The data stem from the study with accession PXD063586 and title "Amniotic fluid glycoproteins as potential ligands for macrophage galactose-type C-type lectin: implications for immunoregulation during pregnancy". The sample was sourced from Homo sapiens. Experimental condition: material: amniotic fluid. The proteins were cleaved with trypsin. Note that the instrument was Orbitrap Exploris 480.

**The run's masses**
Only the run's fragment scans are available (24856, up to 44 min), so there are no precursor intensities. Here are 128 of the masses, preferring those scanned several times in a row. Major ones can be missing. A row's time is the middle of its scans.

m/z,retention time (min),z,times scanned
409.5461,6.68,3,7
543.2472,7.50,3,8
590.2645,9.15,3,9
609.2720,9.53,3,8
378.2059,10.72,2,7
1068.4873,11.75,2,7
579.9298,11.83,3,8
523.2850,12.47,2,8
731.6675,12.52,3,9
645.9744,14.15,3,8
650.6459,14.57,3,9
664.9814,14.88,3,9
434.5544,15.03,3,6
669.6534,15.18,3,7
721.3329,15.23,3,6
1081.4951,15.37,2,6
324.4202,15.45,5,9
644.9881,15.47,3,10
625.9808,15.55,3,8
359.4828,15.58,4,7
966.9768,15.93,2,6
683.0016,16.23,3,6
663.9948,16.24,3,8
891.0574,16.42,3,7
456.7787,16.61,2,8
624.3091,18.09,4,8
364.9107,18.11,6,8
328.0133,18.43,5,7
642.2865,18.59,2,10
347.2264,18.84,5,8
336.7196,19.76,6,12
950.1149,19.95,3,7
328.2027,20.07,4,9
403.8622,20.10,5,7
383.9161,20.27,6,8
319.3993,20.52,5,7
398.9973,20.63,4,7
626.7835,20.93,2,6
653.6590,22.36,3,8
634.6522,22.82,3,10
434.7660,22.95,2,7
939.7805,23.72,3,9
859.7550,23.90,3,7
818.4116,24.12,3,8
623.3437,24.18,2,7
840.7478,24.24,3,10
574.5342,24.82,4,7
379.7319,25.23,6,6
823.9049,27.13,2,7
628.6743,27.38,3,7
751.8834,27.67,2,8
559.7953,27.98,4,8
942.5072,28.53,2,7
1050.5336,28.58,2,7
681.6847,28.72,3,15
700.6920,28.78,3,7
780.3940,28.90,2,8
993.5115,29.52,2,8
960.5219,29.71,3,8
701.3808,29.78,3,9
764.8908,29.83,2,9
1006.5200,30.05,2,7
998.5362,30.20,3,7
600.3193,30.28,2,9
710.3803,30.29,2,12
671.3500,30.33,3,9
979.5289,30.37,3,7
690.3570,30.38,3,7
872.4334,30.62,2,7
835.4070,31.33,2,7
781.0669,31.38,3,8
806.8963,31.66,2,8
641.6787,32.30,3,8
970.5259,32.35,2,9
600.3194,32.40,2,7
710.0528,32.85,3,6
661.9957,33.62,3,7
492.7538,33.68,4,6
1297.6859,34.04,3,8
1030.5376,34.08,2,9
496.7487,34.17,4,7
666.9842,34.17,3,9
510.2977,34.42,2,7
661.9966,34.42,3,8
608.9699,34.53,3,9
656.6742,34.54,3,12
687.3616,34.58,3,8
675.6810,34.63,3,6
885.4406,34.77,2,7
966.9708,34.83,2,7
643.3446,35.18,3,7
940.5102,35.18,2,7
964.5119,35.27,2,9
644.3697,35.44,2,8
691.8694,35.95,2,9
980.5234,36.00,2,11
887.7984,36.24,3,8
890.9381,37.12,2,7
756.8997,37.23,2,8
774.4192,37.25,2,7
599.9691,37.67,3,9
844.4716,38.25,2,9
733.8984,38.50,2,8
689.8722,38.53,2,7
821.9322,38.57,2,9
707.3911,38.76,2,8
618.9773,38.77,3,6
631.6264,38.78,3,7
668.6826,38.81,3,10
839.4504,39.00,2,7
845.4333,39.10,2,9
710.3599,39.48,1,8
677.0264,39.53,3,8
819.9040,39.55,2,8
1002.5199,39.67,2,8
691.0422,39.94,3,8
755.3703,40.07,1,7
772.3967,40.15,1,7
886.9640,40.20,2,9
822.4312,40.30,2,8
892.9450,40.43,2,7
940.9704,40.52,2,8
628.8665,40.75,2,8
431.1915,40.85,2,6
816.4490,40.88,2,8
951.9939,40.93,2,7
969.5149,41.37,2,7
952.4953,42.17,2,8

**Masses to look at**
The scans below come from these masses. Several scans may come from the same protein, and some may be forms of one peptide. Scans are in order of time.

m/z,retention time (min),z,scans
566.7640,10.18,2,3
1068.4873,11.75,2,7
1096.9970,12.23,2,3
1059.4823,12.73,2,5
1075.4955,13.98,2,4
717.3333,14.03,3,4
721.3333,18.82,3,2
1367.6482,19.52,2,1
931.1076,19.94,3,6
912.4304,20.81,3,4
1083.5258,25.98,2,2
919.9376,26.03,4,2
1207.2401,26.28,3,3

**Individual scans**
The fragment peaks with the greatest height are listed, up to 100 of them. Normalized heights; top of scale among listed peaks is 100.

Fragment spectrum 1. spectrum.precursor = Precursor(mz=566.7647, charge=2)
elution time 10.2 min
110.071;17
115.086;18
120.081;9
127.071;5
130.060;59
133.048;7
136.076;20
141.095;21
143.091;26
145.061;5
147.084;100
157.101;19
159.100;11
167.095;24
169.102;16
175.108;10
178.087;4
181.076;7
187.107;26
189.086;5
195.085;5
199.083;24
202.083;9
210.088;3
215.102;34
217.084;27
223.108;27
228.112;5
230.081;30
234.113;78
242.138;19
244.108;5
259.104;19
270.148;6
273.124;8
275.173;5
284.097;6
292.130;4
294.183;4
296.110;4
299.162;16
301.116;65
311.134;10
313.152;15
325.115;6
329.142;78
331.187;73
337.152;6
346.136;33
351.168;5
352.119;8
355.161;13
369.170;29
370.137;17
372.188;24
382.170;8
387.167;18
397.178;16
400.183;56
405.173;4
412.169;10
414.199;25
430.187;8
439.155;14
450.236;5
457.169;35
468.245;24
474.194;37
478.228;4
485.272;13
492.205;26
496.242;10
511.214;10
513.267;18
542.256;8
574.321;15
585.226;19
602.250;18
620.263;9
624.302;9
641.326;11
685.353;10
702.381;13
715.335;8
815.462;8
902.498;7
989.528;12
Putative IDs: {"VDNALQSGNSQ": "very strong"}
Interpreted peaks:
187.107  a2
215.102  b2
217.084  y2-17
259.104  SGN internal
301.116  DNA internal
311.134  b3-18
329.142  b3
346.136  SGNS internal
372.188  a4
382.170  b4-18
400.183  b4
405.173  y4
414.199  DNAL internal
474.194  y5-18
485.272  a5
492.205  y5
496.242  b5-17
513.267  b5
602.250  y6-18
620.263  y6
624.302  b6-17
641.326  b6
715.335  y7-18

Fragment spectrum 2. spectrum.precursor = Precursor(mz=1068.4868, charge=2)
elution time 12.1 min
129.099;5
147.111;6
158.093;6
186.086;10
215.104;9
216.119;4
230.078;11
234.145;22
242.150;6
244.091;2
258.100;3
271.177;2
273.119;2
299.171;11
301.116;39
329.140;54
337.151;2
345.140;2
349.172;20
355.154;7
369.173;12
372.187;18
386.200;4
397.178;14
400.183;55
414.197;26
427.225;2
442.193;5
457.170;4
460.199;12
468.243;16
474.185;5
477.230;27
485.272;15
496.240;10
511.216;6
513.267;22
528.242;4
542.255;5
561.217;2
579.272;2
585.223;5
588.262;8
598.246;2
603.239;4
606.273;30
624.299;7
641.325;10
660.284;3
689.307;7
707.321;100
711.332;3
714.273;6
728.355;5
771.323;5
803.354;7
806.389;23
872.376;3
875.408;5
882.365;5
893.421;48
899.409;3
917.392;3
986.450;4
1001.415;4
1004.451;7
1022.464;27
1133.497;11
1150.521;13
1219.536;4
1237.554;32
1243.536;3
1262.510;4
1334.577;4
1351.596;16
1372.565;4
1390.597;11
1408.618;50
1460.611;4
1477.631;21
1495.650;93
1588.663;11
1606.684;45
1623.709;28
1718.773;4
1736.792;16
Against scan 1, the neutral mass is about 1003.44 Da heavier. Recurring here: that scan's b2, b4, b5 and b6. Moved by the same mass: that scan's y4 to 1408.618 (y13 here), y5 to 1495.650 (y14 here), y6 to 1623.709 (y15 here).
Putative IDs: {"VDNALQSGNSQESVTEQDSK": "very strong"}
Interpreted peaks:
147.111  y1
158.093  NA-28 internal
186.086  NA internal
215.104  b2
230.078  DN internal
234.145  y2
242.150  LQ internal
244.091  QD internal
273.119  QSG internal
299.171  NAL internal
301.116  DNA internal
345.140  SQE internal
349.172  y3
372.187  a4
400.183  b4
414.197  DNAL internal
460.199  y4-17
474.185  TEQD internal
477.230  y4
485.272  a5
496.240  b5-17
513.267  b5
588.262  y5-18
606.273  y5
624.299  b6-17
641.325  b6
689.307  y6-18
707.321  y6
711.332  b7-17
728.355  b7
803.354  y15-18(2+)
806.389  y7
875.408  y8-18
893.421  y8
986.450  b10
1004.451  y9-18
1022.464  y9
1133.497  y10-17
1150.521  y10
1219.536  y11-18
1237.554  y11
1334.577  y12-17
1351.596  y12
1390.597  y13-18
1408.618  y13
1477.631  y14-18
1495.650  y14
1606.684  y15-17
1623.709  y15
1718.773  y16-18
1736.792  y16

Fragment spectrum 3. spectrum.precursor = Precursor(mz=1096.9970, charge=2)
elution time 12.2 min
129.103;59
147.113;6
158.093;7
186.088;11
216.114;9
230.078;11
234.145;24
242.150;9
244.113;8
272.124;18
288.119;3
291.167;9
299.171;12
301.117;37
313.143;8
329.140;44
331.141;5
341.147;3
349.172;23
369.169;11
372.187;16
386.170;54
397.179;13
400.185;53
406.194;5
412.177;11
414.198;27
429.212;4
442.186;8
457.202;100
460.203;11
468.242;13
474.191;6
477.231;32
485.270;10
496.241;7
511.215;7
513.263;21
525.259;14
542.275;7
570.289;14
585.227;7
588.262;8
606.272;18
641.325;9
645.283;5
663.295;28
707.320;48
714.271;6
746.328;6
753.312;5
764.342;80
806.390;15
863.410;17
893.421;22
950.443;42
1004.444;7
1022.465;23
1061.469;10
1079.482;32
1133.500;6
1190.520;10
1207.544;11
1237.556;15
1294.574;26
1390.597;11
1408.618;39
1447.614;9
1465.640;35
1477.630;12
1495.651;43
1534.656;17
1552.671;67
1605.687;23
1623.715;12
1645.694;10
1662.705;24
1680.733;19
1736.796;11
Compared with scan 2, the neutral mass is about 57.02 Da heavier. Recurring here: that scan's b4, b5, b6, y1, y2, y3 and y4. Moved by the same mass: scan 2's y5 to 663.295, y6 to 764.342, y7 to 863.410, y8 to 950.443, y9 to 1079.482.
Putative IDs: {"VDNALQSGNSQESVTE(cam)QDSK": "weak", "VDNALQSGNSQE(cam)SVTEQDSK": "very weak"}
Too few site-determining ions to place the modification firmly.
Interpreted peaks, assuming the first:
129.103  y1-18
147.113  y1
158.093  NA-28 internal
186.088  NA internal
230.078  DN internal
234.145  y2
242.150  LQ internal
288.119  TE(cam) internal
299.171  NAL internal
301.117  DNA internal
349.172  y3
372.187  a4
400.185  b4
414.198  DNAL internal
460.203  y4-17
477.231  y4
485.270  a5
496.241  b5-17
513.263  b5
641.325  b6
645.283  y5-18
663.295  y5
746.328  y6-18
764.342  y6
863.410  y7
950.443  y8
1061.469  y9-18
1079.482  y9
1190.520  y10-17
1207.544  y10
1294.574  y11
1390.597  y12-18
1408.618  y12
1465.640  y13
1534.656  y14-18
1552.671  y14
1662.705  y15-18
1680.733  y15

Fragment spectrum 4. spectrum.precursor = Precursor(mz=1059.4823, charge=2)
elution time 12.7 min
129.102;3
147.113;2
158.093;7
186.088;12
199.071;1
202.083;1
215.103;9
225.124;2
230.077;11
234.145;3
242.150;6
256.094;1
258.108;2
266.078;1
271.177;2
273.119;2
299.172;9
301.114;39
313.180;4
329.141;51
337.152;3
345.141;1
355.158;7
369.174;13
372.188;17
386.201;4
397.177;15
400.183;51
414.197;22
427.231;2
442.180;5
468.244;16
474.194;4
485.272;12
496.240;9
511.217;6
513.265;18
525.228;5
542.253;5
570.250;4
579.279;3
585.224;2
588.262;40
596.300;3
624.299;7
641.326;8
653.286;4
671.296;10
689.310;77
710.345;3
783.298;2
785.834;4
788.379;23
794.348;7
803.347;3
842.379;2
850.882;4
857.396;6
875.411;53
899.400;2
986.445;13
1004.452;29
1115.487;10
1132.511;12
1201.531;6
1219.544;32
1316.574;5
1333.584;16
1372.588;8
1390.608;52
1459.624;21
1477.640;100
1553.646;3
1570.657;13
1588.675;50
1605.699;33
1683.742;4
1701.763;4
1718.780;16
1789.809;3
Putative IDs: {"VDNALQSGNSQESVTEQD(-h2o)SK": "weak", "VDNALQSGNSQESVTE(-h2o)QDSK": "weak"}
Too few site-determining ions to place the modification firmly.
Interpreted peaks, assuming the first:
129.102  y1-18
147.113  y1
158.093  NA-28 internal
186.088  NA internal
202.083  NS internal
215.103  b2
230.077  DN internal
234.145  y2
242.150  LQ internal
258.108  QE internal
273.119  QSG internal
299.172  NAL internal
301.114  DNA internal
345.141  SQE internal
372.188  a4
386.201  LQSG internal
400.183  b4
414.197  DNAL internal
427.231  NALQ internal
485.272  a5
496.240  b5-17
513.265  b5
570.250  y5-18
588.262  y5
624.299  b6-17
641.326  b6
671.296  y6-18
689.310  y6
710.345  b7-18
788.379  y7
794.348  y15-18(2+)
803.347  y15(2+)
850.882  y16-18(2+)
857.396  y8-18
875.411  y8
986.445  b10
1004.452  y9
1115.487  y10-17
1132.511  y10
1201.531  y11-18
1219.544  y11
1333.584  y12
1372.588  y13-18
1390.608  y13
1459.624  y14-18
1477.640  y14
1588.675  y15-17
1605.699  y15
1701.763  y16-17
1718.780  y16
1789.809  y17

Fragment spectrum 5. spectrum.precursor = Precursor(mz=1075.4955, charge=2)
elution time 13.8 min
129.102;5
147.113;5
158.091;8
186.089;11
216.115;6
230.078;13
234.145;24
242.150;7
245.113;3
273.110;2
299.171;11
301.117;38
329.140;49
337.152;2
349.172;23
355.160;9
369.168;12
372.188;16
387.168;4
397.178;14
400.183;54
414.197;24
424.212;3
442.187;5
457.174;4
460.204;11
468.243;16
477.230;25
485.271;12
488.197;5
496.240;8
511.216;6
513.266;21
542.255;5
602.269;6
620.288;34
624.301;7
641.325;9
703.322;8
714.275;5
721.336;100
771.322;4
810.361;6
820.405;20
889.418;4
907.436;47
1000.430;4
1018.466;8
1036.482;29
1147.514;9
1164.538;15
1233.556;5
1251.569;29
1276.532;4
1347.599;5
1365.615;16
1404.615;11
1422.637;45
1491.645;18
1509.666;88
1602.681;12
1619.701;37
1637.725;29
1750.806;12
Relative to scan 2, the neutral mass is about 14.02 Da heavier. Shared peaks include that scan's b4, b5, b6, y1, y2, y3 and y4. Moved by the same mass: that scan's y5 to 620.288, y6 to 721.336, y7 to 820.405, y8 to 907.436, y9 to 1036.482.
Putative IDs: {"VDNALQSGNSQESVTE(me)QDSK": "strong"}
Interpreted peaks:
129.102  y1-18
147.113  y1
158.091  NA-28 internal
186.089  NA internal
230.078  DN internal
234.145  y2
242.150  LQ internal
245.113  TE(me) internal
299.171  NAL internal
301.117  DNA internal
349.172  y3
372.188  a4
400.183  b4
414.197  DNAL internal
460.204  y4-17
477.230  y4
485.271  a5
488.197  TE(me)QD internal
496.240  b5-17
513.266  b5
620.288  y5
624.301  b6-17
641.325  b6
703.322  y6-18
721.336  y6
810.361  y15-18(2+)
820.405  y7
889.418  y8-18
907.436  y8
1018.466  y9-18
1036.482  y9
1147.514  y10-17
1164.538  y10
1233.556  y11-18
1251.569  y11
1347.599  y12-18
1365.615  y12
1404.615  y13-18
1422.637  y13
1491.645  y14-18
1509.666  y14
1619.701  y15-18
1637.725  y15
1750.806  y16

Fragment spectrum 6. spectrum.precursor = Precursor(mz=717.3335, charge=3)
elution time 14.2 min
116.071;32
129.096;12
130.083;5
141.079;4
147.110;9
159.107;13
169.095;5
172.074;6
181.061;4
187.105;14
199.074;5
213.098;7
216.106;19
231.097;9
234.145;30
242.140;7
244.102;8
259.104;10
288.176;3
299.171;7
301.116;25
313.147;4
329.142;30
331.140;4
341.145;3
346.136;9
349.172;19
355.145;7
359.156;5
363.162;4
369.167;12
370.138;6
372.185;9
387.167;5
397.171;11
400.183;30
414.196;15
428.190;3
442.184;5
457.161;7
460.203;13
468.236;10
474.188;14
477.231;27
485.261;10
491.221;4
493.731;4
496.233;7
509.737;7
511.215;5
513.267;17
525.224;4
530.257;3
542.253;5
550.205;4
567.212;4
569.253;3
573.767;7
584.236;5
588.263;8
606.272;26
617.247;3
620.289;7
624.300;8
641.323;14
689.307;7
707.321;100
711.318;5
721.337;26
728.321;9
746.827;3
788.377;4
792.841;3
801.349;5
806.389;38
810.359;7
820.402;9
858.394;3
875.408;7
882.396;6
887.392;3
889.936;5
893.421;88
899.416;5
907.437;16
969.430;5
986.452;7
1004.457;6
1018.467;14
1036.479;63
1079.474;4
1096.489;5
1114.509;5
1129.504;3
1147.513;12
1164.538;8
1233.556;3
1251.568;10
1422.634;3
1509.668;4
The same neutral mass as scan 5, in a different charge state and at about the same time. A modification may sit on another residue here, which would move the fragments between the two sites. Recurring here: that scan's y2, y3, y4, y9, y10, y11, y13 and y14.
Putative IDs: {"VDNALQSGNSQE(me)SVTEQDSK": "strong"}
Interpreted peaks:
187.105  a2
231.097  E(me)S internal
234.145  y2
259.104  SGN internal
299.171  NAL internal
301.116  DNA internal
329.142  b3
341.145  SQE(me)-18 internal
346.136  SGNS internal
349.172  y3
359.156  SQE(me) internal
372.185  a4
400.183  b4
414.196  DNAL internal
460.203  y4-17
477.231  y4
509.737  y9-18(2+)
513.267  b5
573.767  y10-18(2+)
588.263  y5-18
606.272  y5
624.300  b6-17
641.323  b6
689.307  y6-18
707.321  y6
746.827  y14-17(2+)
788.377  y7-18
806.389  y7
810.359  y15-18(2+)
875.408  y8-18
882.396  b9-17
893.421  y8
899.416  b9
969.430  b10-17
986.452  b10
1018.467  y9-18
1036.479  y9
1114.509  b11
1147.513  y10-17
1164.538  y10
1233.556  y11-18
1251.568  y11
1422.634  y13
1509.668  y14

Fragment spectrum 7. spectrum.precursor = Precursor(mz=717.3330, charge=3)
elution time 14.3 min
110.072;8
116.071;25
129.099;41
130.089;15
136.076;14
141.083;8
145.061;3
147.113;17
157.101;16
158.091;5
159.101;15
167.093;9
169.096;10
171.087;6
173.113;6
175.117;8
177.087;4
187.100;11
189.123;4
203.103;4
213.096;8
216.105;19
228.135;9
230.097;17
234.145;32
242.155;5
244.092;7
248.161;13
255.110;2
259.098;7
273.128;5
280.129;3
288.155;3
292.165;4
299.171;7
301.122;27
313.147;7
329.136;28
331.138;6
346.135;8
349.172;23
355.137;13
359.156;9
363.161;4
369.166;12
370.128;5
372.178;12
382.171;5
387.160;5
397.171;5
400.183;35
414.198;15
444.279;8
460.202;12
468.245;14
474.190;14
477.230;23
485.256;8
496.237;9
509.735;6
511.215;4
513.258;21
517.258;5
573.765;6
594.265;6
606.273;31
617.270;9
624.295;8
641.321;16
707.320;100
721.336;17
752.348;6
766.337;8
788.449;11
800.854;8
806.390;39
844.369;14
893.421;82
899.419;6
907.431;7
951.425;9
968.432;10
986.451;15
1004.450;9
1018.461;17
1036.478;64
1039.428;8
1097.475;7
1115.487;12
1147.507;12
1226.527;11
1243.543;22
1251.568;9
Same neutral mass as scan 5, at another charge. A modification may sit on another residue here, which would move the fragments between the two sites. Recurring here: scan 5's b4, b6, y1, y2, y3, y4, y9 and y11.
Putative IDs: {"VDNALQSGNSQE(me)SVTEQDSK": "strong"}
Interpreted peaks:
130.089  y1-17
145.061  SG internal
147.113  y1
234.145  y2
244.092  QD internal
288.155  SVT internal
299.171  NAL internal
346.135  SGNS internal
349.172  y3
359.156  SQE(me) internal
382.171  b4-18
387.160  QSGN internal
400.183  b4
414.198  DNAL internal
460.202  y4-17
477.230  y4
496.237  b5-17
509.735  y9-18(2+)
573.765  y10-18(2+)
606.273  y5
624.295  b6-17
641.321  b6
707.320  y6
806.390  y7
893.421  y8
899.419  b9
986.451  b10
1018.461  y9-18
1036.478  y9
1097.475  b11-17
1147.507  y10-17
1251.568  y11

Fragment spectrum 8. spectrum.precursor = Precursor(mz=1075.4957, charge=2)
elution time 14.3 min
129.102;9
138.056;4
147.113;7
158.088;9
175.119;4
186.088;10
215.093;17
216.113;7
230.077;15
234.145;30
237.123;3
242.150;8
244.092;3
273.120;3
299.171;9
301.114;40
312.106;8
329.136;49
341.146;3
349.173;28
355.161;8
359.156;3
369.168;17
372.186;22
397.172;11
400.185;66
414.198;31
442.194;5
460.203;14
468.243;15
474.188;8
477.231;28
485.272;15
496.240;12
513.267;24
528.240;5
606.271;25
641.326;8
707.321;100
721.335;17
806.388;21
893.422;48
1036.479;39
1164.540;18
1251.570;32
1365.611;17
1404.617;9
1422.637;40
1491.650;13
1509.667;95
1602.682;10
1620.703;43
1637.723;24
The same neutral mass as scan 7, in a different charge state and at about the same time. Recurring here: scan 7's y3, y4, y5, y6, y7, y8, y9 and y11.
Putative IDs: {"VDNALQSGNSQE(me)SVTEQDSK": "strong"}
Interpreted peaks:
129.102  y1-18
147.113  y1
186.088  NA internal
230.077  DN internal
234.145  y2
242.150  LQ internal
244.092  QD internal
273.120  QSG internal
299.171  NAL internal
301.114  DNA internal
341.146  SQE(me)-18 internal
349.173  y3
359.156  SQE(me) internal
372.186  a4
400.185  b4
414.198  DNAL internal
460.203  y4-17
477.231  y4
485.272  a5
496.240  b5-17
513.267  b5
606.271  y5
641.326  b6
707.321  y6
806.388  y7
893.422  y8
1036.479  y9
1164.540  y10
1251.570  y11
1365.611  y12
1404.617  y13-18
1422.637  y13
1491.650  y14-18
1509.667  y14
1620.703  y15-17
1637.723  y15

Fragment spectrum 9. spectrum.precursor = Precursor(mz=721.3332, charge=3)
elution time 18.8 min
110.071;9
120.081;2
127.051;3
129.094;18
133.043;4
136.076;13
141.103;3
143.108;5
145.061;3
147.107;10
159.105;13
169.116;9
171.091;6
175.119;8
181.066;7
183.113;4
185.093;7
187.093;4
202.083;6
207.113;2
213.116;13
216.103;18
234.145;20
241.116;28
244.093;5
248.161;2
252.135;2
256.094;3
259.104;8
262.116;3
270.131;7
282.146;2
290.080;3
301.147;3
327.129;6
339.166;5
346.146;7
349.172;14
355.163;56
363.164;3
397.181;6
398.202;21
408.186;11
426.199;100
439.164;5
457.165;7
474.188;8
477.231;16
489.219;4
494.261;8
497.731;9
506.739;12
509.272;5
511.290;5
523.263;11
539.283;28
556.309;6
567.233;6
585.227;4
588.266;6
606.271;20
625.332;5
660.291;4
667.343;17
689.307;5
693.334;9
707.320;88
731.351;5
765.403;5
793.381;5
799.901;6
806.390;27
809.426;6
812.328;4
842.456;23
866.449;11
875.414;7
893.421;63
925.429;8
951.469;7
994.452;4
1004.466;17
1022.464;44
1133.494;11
Relative to scan 2, the neutral mass is about 26.02 Da heavier. Shared peaks include that scan's y2, y3, y4, y5, y6, y7, y8 and y9. Shifted by that mass: that scan's b2 to 241.116, b4 to 426.199, b5 to 539.283, b6 to 667.343.
Putative IDs: {"(+26)-VDNALQSGNSQESVTEQDSK": "strong"}
Interpreted peaks:
127.051  SG-18 internal
145.061  SG internal
202.083  NS internal
234.145  y2
241.116  b2
244.093  QD internal
259.104  SGN internal
349.172  y3
355.163  b3
398.202  a4
408.186  b4-18
426.199  b4
477.231  y4
511.290  a5
539.283  b5
588.266  y5-18
606.271  y5
667.343  b6
689.307  y6-18
707.320  y6
793.381  b8-18
806.390  y7
875.414  y8-18
893.421  y8
994.452  b10-18
1022.464  y9
1133.494  y10-17

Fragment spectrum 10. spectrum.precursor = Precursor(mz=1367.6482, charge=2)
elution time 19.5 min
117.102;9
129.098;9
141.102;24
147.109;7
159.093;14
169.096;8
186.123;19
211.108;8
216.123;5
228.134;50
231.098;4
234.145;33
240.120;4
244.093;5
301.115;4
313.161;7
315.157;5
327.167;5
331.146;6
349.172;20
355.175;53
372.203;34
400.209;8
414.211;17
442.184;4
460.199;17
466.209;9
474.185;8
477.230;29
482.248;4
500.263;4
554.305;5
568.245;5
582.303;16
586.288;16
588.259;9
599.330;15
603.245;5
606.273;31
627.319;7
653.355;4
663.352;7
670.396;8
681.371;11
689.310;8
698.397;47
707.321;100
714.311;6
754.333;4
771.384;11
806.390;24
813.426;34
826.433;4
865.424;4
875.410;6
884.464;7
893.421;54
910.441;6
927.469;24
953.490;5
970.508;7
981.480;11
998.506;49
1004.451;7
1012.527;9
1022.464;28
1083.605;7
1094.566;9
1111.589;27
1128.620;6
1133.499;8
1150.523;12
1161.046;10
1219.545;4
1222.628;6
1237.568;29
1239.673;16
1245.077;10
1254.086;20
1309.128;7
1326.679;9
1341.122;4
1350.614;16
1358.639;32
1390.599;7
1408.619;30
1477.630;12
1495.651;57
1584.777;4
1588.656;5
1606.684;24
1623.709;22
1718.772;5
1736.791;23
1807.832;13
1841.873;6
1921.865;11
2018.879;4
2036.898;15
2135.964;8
Compared with scan 2, this peptide measures about 598.32 Da heavier. Recurring here: scan 2's y7, y8, y9, y10, y13, y14, y15 and y16. Shifted by that mass: that scan's b2 to 813.426 (b6 here), b4 to 998.506 (b8 here), b5 to 1111.589 (b9 here), b7 to 1326.679 (b11 here), b10 to 1584.777 (b14 here).
Putative IDs: {"VQWK(cam)VDNALQSGNSQESVTEQDSK": "strong"}
Interpreted peaks:
159.093  immonium W
211.108  b2-17
228.134  b2
231.098  TE internal
234.145  y2
244.093  QD internal
301.115  DNA internal
349.172  y3
372.203  WK(cam) internal
414.211  b3
460.199  y4-17
474.185  TEQD internal
477.230  y4
500.263  QWK(cam) internal
582.303  b4-17
588.259  y5-18
599.330  b4
606.273  y5
681.371  b5-17
689.310  y6-18
698.397  b5
707.321  y6
806.390  y7
813.426  b6
875.410  y8-18
893.421  y8
910.441  b7-17
927.469  b7
970.508  a8
981.480  b8-17
998.506  b8
1004.451  y9-18
1022.464  y9
1094.566  b9-17
1111.589  b9
1133.499  y10-17
1150.523  y10
1161.046  y21(2+)
1219.545  y11-18
1222.628  b10-17
1245.077  y22-18(2+)
1254.086  y22(2+)
1326.679  b11
1358.639  precursor-18(2+)
1390.599  y13-18
1408.619  y13
1477.630  y14-18
1495.651  y14
1584.777  b14
1606.684  y15-17
1623.709  y15
1718.772  y16-18
1736.791  y16
1807.832  y17
1841.873  b16
1921.865  y18
2018.879  y19-18
2036.898  y19
2135.964  y20

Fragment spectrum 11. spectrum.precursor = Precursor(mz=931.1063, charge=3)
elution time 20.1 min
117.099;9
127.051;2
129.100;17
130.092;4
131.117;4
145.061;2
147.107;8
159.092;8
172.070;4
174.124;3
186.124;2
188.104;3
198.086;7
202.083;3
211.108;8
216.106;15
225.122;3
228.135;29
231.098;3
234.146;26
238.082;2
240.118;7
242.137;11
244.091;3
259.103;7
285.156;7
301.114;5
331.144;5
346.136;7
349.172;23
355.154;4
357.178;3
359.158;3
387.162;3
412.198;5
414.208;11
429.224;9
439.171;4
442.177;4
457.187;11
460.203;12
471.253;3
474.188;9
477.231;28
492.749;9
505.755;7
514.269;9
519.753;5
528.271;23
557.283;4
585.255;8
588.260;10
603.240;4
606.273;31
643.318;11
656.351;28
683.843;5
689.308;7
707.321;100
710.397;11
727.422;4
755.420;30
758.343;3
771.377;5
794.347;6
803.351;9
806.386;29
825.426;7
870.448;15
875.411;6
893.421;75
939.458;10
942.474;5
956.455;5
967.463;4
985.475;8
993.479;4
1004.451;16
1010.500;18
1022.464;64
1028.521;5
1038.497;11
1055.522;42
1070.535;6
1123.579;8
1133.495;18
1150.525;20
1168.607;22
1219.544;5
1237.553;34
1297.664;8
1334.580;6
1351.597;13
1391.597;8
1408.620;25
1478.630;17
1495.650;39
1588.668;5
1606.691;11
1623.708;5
Compared with scan 10, the neutral mass is about 57.02 Da heavier. Shared peaks include that scan's y6, y7, y8, y9, y10, y13, y14 and y15. Moved by the same mass: that scan's b5 to 755.420, b6 to 870.448, b8 to 1055.522, b9 to 1168.607.
Putative IDs: {"VQWK(glut)VDNALQSGNSQESVTEQDSK": "strong"}
Interpreted peaks:
127.051  SG-18 internal
145.061  SG internal
159.092  immonium W
172.070  GN internal
202.083  NS internal
211.108  b2-17
228.135  b2
231.098  TE internal
234.146  y2
244.091  QD internal
259.103  SGN internal
301.114  DNA internal
346.136  SGNS internal
349.172  y3
359.158  TEQ internal
387.162  QSGN internal
414.208  b3
460.203  y4-17
477.231  y4
492.749  b7(2+)
519.753  b8-17(2+)
588.260  y5-18
606.273  y5
683.843  b11-17(2+)
689.308  y6-18
707.321  y6
755.420  b5
803.351  y15-18(2+)
806.386  y7
870.448  b6
875.411  y8-18
893.421  y8
967.463  b7-17
1004.451  y9-18
1022.464  y9
1038.497  b8-17
1055.522  b8
1133.495  y10-17
1150.525  y10
1168.607  b9
1219.544  y11-18
1237.553  y11
1334.580  y12-17
1351.597  y12
1391.597  y13-17
1408.620  y13
1478.630  y14-17
1495.650  y14
1606.691  y15-17
1623.708  y15

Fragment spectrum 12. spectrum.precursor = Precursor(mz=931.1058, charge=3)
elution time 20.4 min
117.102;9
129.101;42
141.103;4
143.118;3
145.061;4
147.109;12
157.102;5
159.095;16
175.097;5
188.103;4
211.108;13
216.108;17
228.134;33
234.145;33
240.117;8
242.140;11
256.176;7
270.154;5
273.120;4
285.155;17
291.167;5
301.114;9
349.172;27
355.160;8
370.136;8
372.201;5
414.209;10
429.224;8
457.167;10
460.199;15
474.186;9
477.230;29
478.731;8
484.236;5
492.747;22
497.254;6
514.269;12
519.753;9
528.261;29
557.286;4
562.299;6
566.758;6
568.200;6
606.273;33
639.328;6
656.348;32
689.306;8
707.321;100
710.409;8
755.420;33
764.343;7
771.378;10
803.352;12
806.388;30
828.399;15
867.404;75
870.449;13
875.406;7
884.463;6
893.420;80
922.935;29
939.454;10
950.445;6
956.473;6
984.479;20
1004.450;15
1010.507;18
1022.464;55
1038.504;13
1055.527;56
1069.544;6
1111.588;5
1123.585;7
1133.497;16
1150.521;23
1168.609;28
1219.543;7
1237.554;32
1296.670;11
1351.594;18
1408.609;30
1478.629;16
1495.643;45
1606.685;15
Same precursor as scan 11 and at about the same time. Shared peaks include that scan's y7, y8, y9, y10, y11, y12, y13 and y14.
Putative IDs: {"VQWK(glut)VDNALQSGNSQESVTEQDSK": "strong"}
Interpreted peaks:
129.101  y1-18
145.061  SG internal
211.108  b2-17
228.134  b2
234.145  y2
273.120  QSG internal
301.114  DNA internal
349.172  y3
414.209  b3
460.199  y4-17
474.186  TEQD internal
477.230  y4
492.747  b7(2+)
519.753  b8-17(2+)
528.261  b8(2+)
566.758  y10-18(2+)
606.273  y5
689.306  y6-18
707.321  y6
803.352  y15-18(2+)
806.388  y7
875.406  y8-18
893.420  y8
984.479  b7
1004.450  y9-18
1022.464  y9
1133.497  y10-17
1150.521  y10
1168.609  b9
1219.543  y11-18
1237.554  y11
1296.670  b10
1351.594  y12
1408.609  y13
1478.629  y14-17
1495.643  y14
1606.685  y15-17

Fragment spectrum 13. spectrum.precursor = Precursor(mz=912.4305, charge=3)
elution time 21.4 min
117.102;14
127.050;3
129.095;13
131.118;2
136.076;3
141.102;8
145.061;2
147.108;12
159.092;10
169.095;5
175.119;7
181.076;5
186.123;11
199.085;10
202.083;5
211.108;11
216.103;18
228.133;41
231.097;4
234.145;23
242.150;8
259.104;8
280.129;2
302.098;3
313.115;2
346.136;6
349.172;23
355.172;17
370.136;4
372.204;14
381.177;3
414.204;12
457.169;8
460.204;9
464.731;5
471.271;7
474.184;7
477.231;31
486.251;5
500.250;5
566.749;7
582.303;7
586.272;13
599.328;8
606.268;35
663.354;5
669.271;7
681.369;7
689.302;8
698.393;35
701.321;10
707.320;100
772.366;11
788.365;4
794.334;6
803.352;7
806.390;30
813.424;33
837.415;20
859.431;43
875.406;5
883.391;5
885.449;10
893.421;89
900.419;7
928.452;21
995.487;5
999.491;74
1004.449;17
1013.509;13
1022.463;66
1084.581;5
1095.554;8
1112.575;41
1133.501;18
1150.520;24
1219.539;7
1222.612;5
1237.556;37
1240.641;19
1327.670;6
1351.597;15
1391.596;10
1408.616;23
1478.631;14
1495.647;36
Against scan 10, this peptide measures about 0.99 Da heavier. Recurring here: that scan's y5, y6, y7, y8, y9, y10, y13 and y14. Moved by the same mass: that scan's b7 to 928.452, b8 to 999.491, b9 to 1112.575, b11 to 1327.670.
Putative IDs: {"VQWK(cm)VDNALQSGNSQESVTEQDSK": "moderate"}
Interpreted peaks:
127.050  SG-18 internal
145.061  SG internal
159.092  immonium W
202.083  NS internal
211.108  b2-17
228.133  b2
231.097  TE internal
234.145  y2
242.150  LQ internal
259.104  SGN internal
346.136  SGNS internal
349.172  y3
460.204  y4-17
464.731  b7(2+)
474.184  TEQD internal
477.231  y4
500.250  b8(2+)
582.303  b4-18
606.268  y5
681.369  b5-18
707.320  y6
803.352  y15-18(2+)
806.390  y7
875.406  y8-18
893.421  y8
928.452  b7
999.491  b8
1004.449  y9-18
1022.463  y9
1084.581  a9
1095.554  b9-17
1112.575  b9
1133.501  y10-17
1150.520  y10
1219.539  y11-18
1222.612  b10-18
1237.556  y11
1240.641  b10
1327.670  b11
1351.597  y12
1391.596  y13-17
1408.616  y13
1478.631  y14-17
1495.647  y14

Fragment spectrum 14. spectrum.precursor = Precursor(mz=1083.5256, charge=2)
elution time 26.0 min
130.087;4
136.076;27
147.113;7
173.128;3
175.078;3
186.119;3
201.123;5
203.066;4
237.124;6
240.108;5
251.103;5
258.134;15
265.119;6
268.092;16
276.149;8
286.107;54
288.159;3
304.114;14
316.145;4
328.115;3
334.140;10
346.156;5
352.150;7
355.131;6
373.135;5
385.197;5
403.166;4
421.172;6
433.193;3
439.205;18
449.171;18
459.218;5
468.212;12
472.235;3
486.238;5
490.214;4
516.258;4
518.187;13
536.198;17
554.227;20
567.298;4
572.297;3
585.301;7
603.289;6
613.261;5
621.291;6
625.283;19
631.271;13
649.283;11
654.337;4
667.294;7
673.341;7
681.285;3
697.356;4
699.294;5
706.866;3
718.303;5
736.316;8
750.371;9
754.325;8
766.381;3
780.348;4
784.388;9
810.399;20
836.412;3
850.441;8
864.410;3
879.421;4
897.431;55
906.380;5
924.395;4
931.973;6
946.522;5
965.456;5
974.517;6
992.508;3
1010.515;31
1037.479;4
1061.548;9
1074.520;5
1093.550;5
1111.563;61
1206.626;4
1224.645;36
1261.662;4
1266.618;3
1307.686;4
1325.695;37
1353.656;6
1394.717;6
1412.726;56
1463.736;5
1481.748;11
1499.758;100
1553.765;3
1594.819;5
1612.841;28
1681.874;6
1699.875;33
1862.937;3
Putative IDs: {"DSTYSLSSTLTLSK(cam)ADYEK": "strong"}
Interpreted peaks:
130.087  y1-17
136.076  immonium Y
147.113  y1
173.128  SL-28 internal
201.123  SL internal
203.066  b2
237.124  TY-28 internal
251.103  YS internal
265.119  TY internal
304.114  b3
334.140  STY-18 internal
352.150  STY internal
449.171  b4-18
459.218  SK(cam)AD internal
536.198  b5-18
625.283  y5
649.283  b6-18
667.294  b6
706.866  y12(2+)
736.316  b7-18
754.325  b7
810.399  y6
850.441  y15(2+)
879.421  y7-18
897.431  y7
924.395  b9-18
931.973  y16(2+)
992.508  y8-18
1010.515  y8
1037.479  b10-18
1074.520  precursor-18(2+)
1093.550  y9-18
1111.563  y9
1206.626  y10-18
1224.645  y10
1307.686  y11-18
1325.695  y11
1394.717  y12-18
1412.726  y12
1481.748  y13-18
1499.758  y13
1612.841  y14
1681.874  y15-18
1699.875  y15
1862.937  y16

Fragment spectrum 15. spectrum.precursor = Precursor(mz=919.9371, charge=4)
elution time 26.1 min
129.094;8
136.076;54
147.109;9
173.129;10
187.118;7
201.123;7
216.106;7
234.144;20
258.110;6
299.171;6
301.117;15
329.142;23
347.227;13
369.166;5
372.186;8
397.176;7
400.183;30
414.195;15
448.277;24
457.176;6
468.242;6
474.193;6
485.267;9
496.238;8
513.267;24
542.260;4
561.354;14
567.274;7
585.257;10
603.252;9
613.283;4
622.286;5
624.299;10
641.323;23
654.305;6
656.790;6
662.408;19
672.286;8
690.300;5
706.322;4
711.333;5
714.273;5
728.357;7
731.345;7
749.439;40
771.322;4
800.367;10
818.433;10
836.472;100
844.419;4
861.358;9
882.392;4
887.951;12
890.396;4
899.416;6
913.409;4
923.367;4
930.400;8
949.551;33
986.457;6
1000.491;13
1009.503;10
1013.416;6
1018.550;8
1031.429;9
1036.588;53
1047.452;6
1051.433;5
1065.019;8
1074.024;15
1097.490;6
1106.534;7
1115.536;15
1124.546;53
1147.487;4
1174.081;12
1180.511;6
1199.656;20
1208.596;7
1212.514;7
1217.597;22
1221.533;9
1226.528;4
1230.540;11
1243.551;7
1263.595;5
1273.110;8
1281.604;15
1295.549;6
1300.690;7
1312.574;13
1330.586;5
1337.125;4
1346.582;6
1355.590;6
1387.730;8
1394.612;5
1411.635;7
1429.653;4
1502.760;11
Relative to scan 2, this peptide measures about 1540.76 Da heavier. Shared peaks include scan 2's b4, b5, b6, b7, b10 and y2.
Putative IDs: {"VDNALQSGNSQESVTEQDSK(cam)DSTYSLSSTLTLSK": "moderate"}
Interpreted peaks:
136.076  immonium Y
173.129  VT-28 internal
201.123  VT internal
234.144  y2
258.110  QE internal
299.171  NAL internal
329.142  b3
347.227  y3
372.186  a4
400.183  b4
414.195  DNAL internal
448.277  y4
496.238  b5-17
513.267  b5
561.354  y5
624.299  b6-17
641.323  b6
662.408  y6
711.333  b7-17
728.357  b7
749.439  y7
836.472  y8
882.392  b9-17
887.951  y16(2+)
899.416  b9
949.551  y9
986.457  b10
1000.491  y18-18(2+)
1009.503  y18(2+)
1036.588  y10
1065.019  y19-18(2+)
1074.024  y19(2+)
1097.490  b11-17
1115.536  y20-18(2+)
1124.546  y20(2+)
1174.081  y21(2+)
1180.511  b22-17(2+)
1199.656  y11
1208.596  y22-18(2+)
1217.597  y22(2+)
1226.528  b12-17
1230.540  b23-18(2+)
1243.551  b12
1273.110  y23-18(2+)
1300.690  y12
1312.574  b13-18
1330.586  b13
1337.125  y24-18(2+)
1355.590  b25-18(2+)
1387.730  y13
1411.635  b14-18
1429.653  b14
1502.760  y14

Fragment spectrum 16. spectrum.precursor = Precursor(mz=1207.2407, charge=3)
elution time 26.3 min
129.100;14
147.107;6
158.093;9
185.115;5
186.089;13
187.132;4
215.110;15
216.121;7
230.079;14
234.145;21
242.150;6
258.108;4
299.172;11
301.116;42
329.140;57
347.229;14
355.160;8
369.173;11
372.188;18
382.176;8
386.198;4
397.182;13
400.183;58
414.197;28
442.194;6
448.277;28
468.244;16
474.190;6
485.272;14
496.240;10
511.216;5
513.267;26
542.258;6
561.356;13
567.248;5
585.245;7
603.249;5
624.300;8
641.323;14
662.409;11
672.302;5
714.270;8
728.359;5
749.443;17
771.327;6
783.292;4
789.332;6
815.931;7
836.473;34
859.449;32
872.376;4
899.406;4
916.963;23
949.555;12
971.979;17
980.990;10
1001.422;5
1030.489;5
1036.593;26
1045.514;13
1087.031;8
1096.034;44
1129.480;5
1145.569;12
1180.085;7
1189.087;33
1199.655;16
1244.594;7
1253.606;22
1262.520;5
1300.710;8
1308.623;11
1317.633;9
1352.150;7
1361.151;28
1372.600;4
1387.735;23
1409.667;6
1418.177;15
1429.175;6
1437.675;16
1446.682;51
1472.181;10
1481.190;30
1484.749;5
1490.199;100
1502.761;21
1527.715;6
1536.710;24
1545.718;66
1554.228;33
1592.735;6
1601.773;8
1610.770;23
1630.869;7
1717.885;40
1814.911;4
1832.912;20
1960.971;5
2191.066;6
Relative to scan 2, the neutral mass is about 1483.74 Da heavier. The peaks in common include scan 2's b4, b5, b6, b7 and y2. Shifted by that mass: scan 2's y1 to 1630.869 (y15 here), y3 to 1832.912 (y17 here), y4 to 1960.971 (y18 here), y6 to 2191.066 (y20 here).
Putative IDs: {"VDNALQSGNSQESVTEQDSKDSTYSLSSTLTLSK": "very strong"}
Interpreted peaks:
158.093  NA-28 internal
186.089  NA internal
230.079  DN internal
234.145  y2
242.150  LQ internal
258.108  QE internal
299.172  NAL internal
301.116  DNA internal
347.229  y3
372.188  a4
382.176  b4-18
400.183  b4
414.197  DNAL internal
448.277  y4
485.272  a5
496.240  b5-17
513.267  b5
561.356  y5
624.300  b6-17
641.323  b6
662.409  y6
728.359  b7
749.443  y7
815.931  y15(2+)
836.473  y8
859.449  y16(2+)
916.963  y17(2+)
949.555  y9
971.979  y18-18(2+)
980.990  y18(2+)
1036.593  y10
1045.514  y19(2+)
1087.031  y20-18(2+)
1096.034  y20(2+)
1145.569  y21(2+)
1180.085  y22-18(2+)
1189.087  y22(2+)
1199.655  y11
1244.594  y23-18(2+)
1253.606  y23(2+)
1300.710  y12
1308.623  y24-18(2+)
1317.633  y24(2+)
1352.150  y25-18(2+)
1361.151  y25(2+)
1387.735  y13
1409.667  y26-17(2+)
1418.177  y26(2+)
1437.675  y27-18(2+)
1446.682  y27(2+)
1481.190  y28-18(2+)
1484.749  y14-18
1490.199  y28(2+)
1502.761  y14
1545.718  y29-17(2+)
1554.228  y29(2+)
1601.773  y30-18(2+)
1610.770  y30(2+)
1630.869  y15
1717.885  y16
1814.911  y17-18
1832.912  y17
1960.971  y18
2191.066  y20

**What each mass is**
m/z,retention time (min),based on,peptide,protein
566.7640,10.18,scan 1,VDNALQSGNSQ,Immunoglobulin kappa light chain (P0DOX7) (or a close relative)
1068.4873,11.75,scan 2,VDNALQSGNSQESVTEQDSK,Immunoglobulin kappa light chain (P0DOX7) (or a close relative)
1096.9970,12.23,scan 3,VDNALQSGNSQESVTE(cam)QDSK (uncertain),"Immunoglobulin kappa light chain (P0DOX7) (or a close relative), if the peptide is right"
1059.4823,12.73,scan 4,VDNALQSGNSQESVTEQD(-h2o)SK (site uncertain),Immunoglobulin kappa light chain (P0DOX7) (or a close relative)
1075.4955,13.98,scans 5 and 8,VDNALQSGNSQESVTE(me)QDSK,Immunoglobulin kappa light chain (P0DOX7) (or a close relative)
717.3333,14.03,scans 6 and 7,VDNALQSGNSQE(me)SVTEQDSK,Immunoglobulin kappa light chain (P0DOX7) (or a close relative)
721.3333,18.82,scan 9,(+26)-VDNALQSGNSQESVTEQDSK,Immunoglobulin kappa light chain (P0DOX7) (or a close relative)
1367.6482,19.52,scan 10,VQWK(cam)VDNALQSGNSQESVTEQDSK,Immunoglobulin kappa light chain (P0DOX7) (or a close relative)
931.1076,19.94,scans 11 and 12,VQWK(glut)VDNALQSGNSQESVTEQDSK,Immunoglobulin kappa light chain (P0DOX7) (or a close relative)
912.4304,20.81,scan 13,VQWK(cm)VDNALQSGNSQESVTEQDSK (uncertain),"Immunoglobulin kappa light chain (P0DOX7) (or a close relative), if the peptide is right"
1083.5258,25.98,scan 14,DSTYSLSSTLTLSK(cam)ADYEK,Immunoglobulin kappa light chain (P0DOX7) (or a close relative)
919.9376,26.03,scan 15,VDNALQSGNSQESVTEQDSK(cam)DSTYSLSSTLTLSK (uncertain),"Immunoglobulin kappa light chain (P0DOX7) (or a close relative), if the peptide is right"
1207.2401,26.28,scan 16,VDNALQSGNSQESVTEQDSKDSTYSLSSTLTLSK,Immunoglobulin kappa light chain (P0DOX7) (or a close relative)

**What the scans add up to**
- Scans 1, 2, 4, 5, 6, 7, 8, 9, 10, 11, 12, 14 and 16: 5 peptides of Immunoglobulin kappa light chain (P0DOX7). These scans cover residues 146-188 of its 214 residues. Each could also come from a close relative. Scans 3, 13 and 15 may belong here too.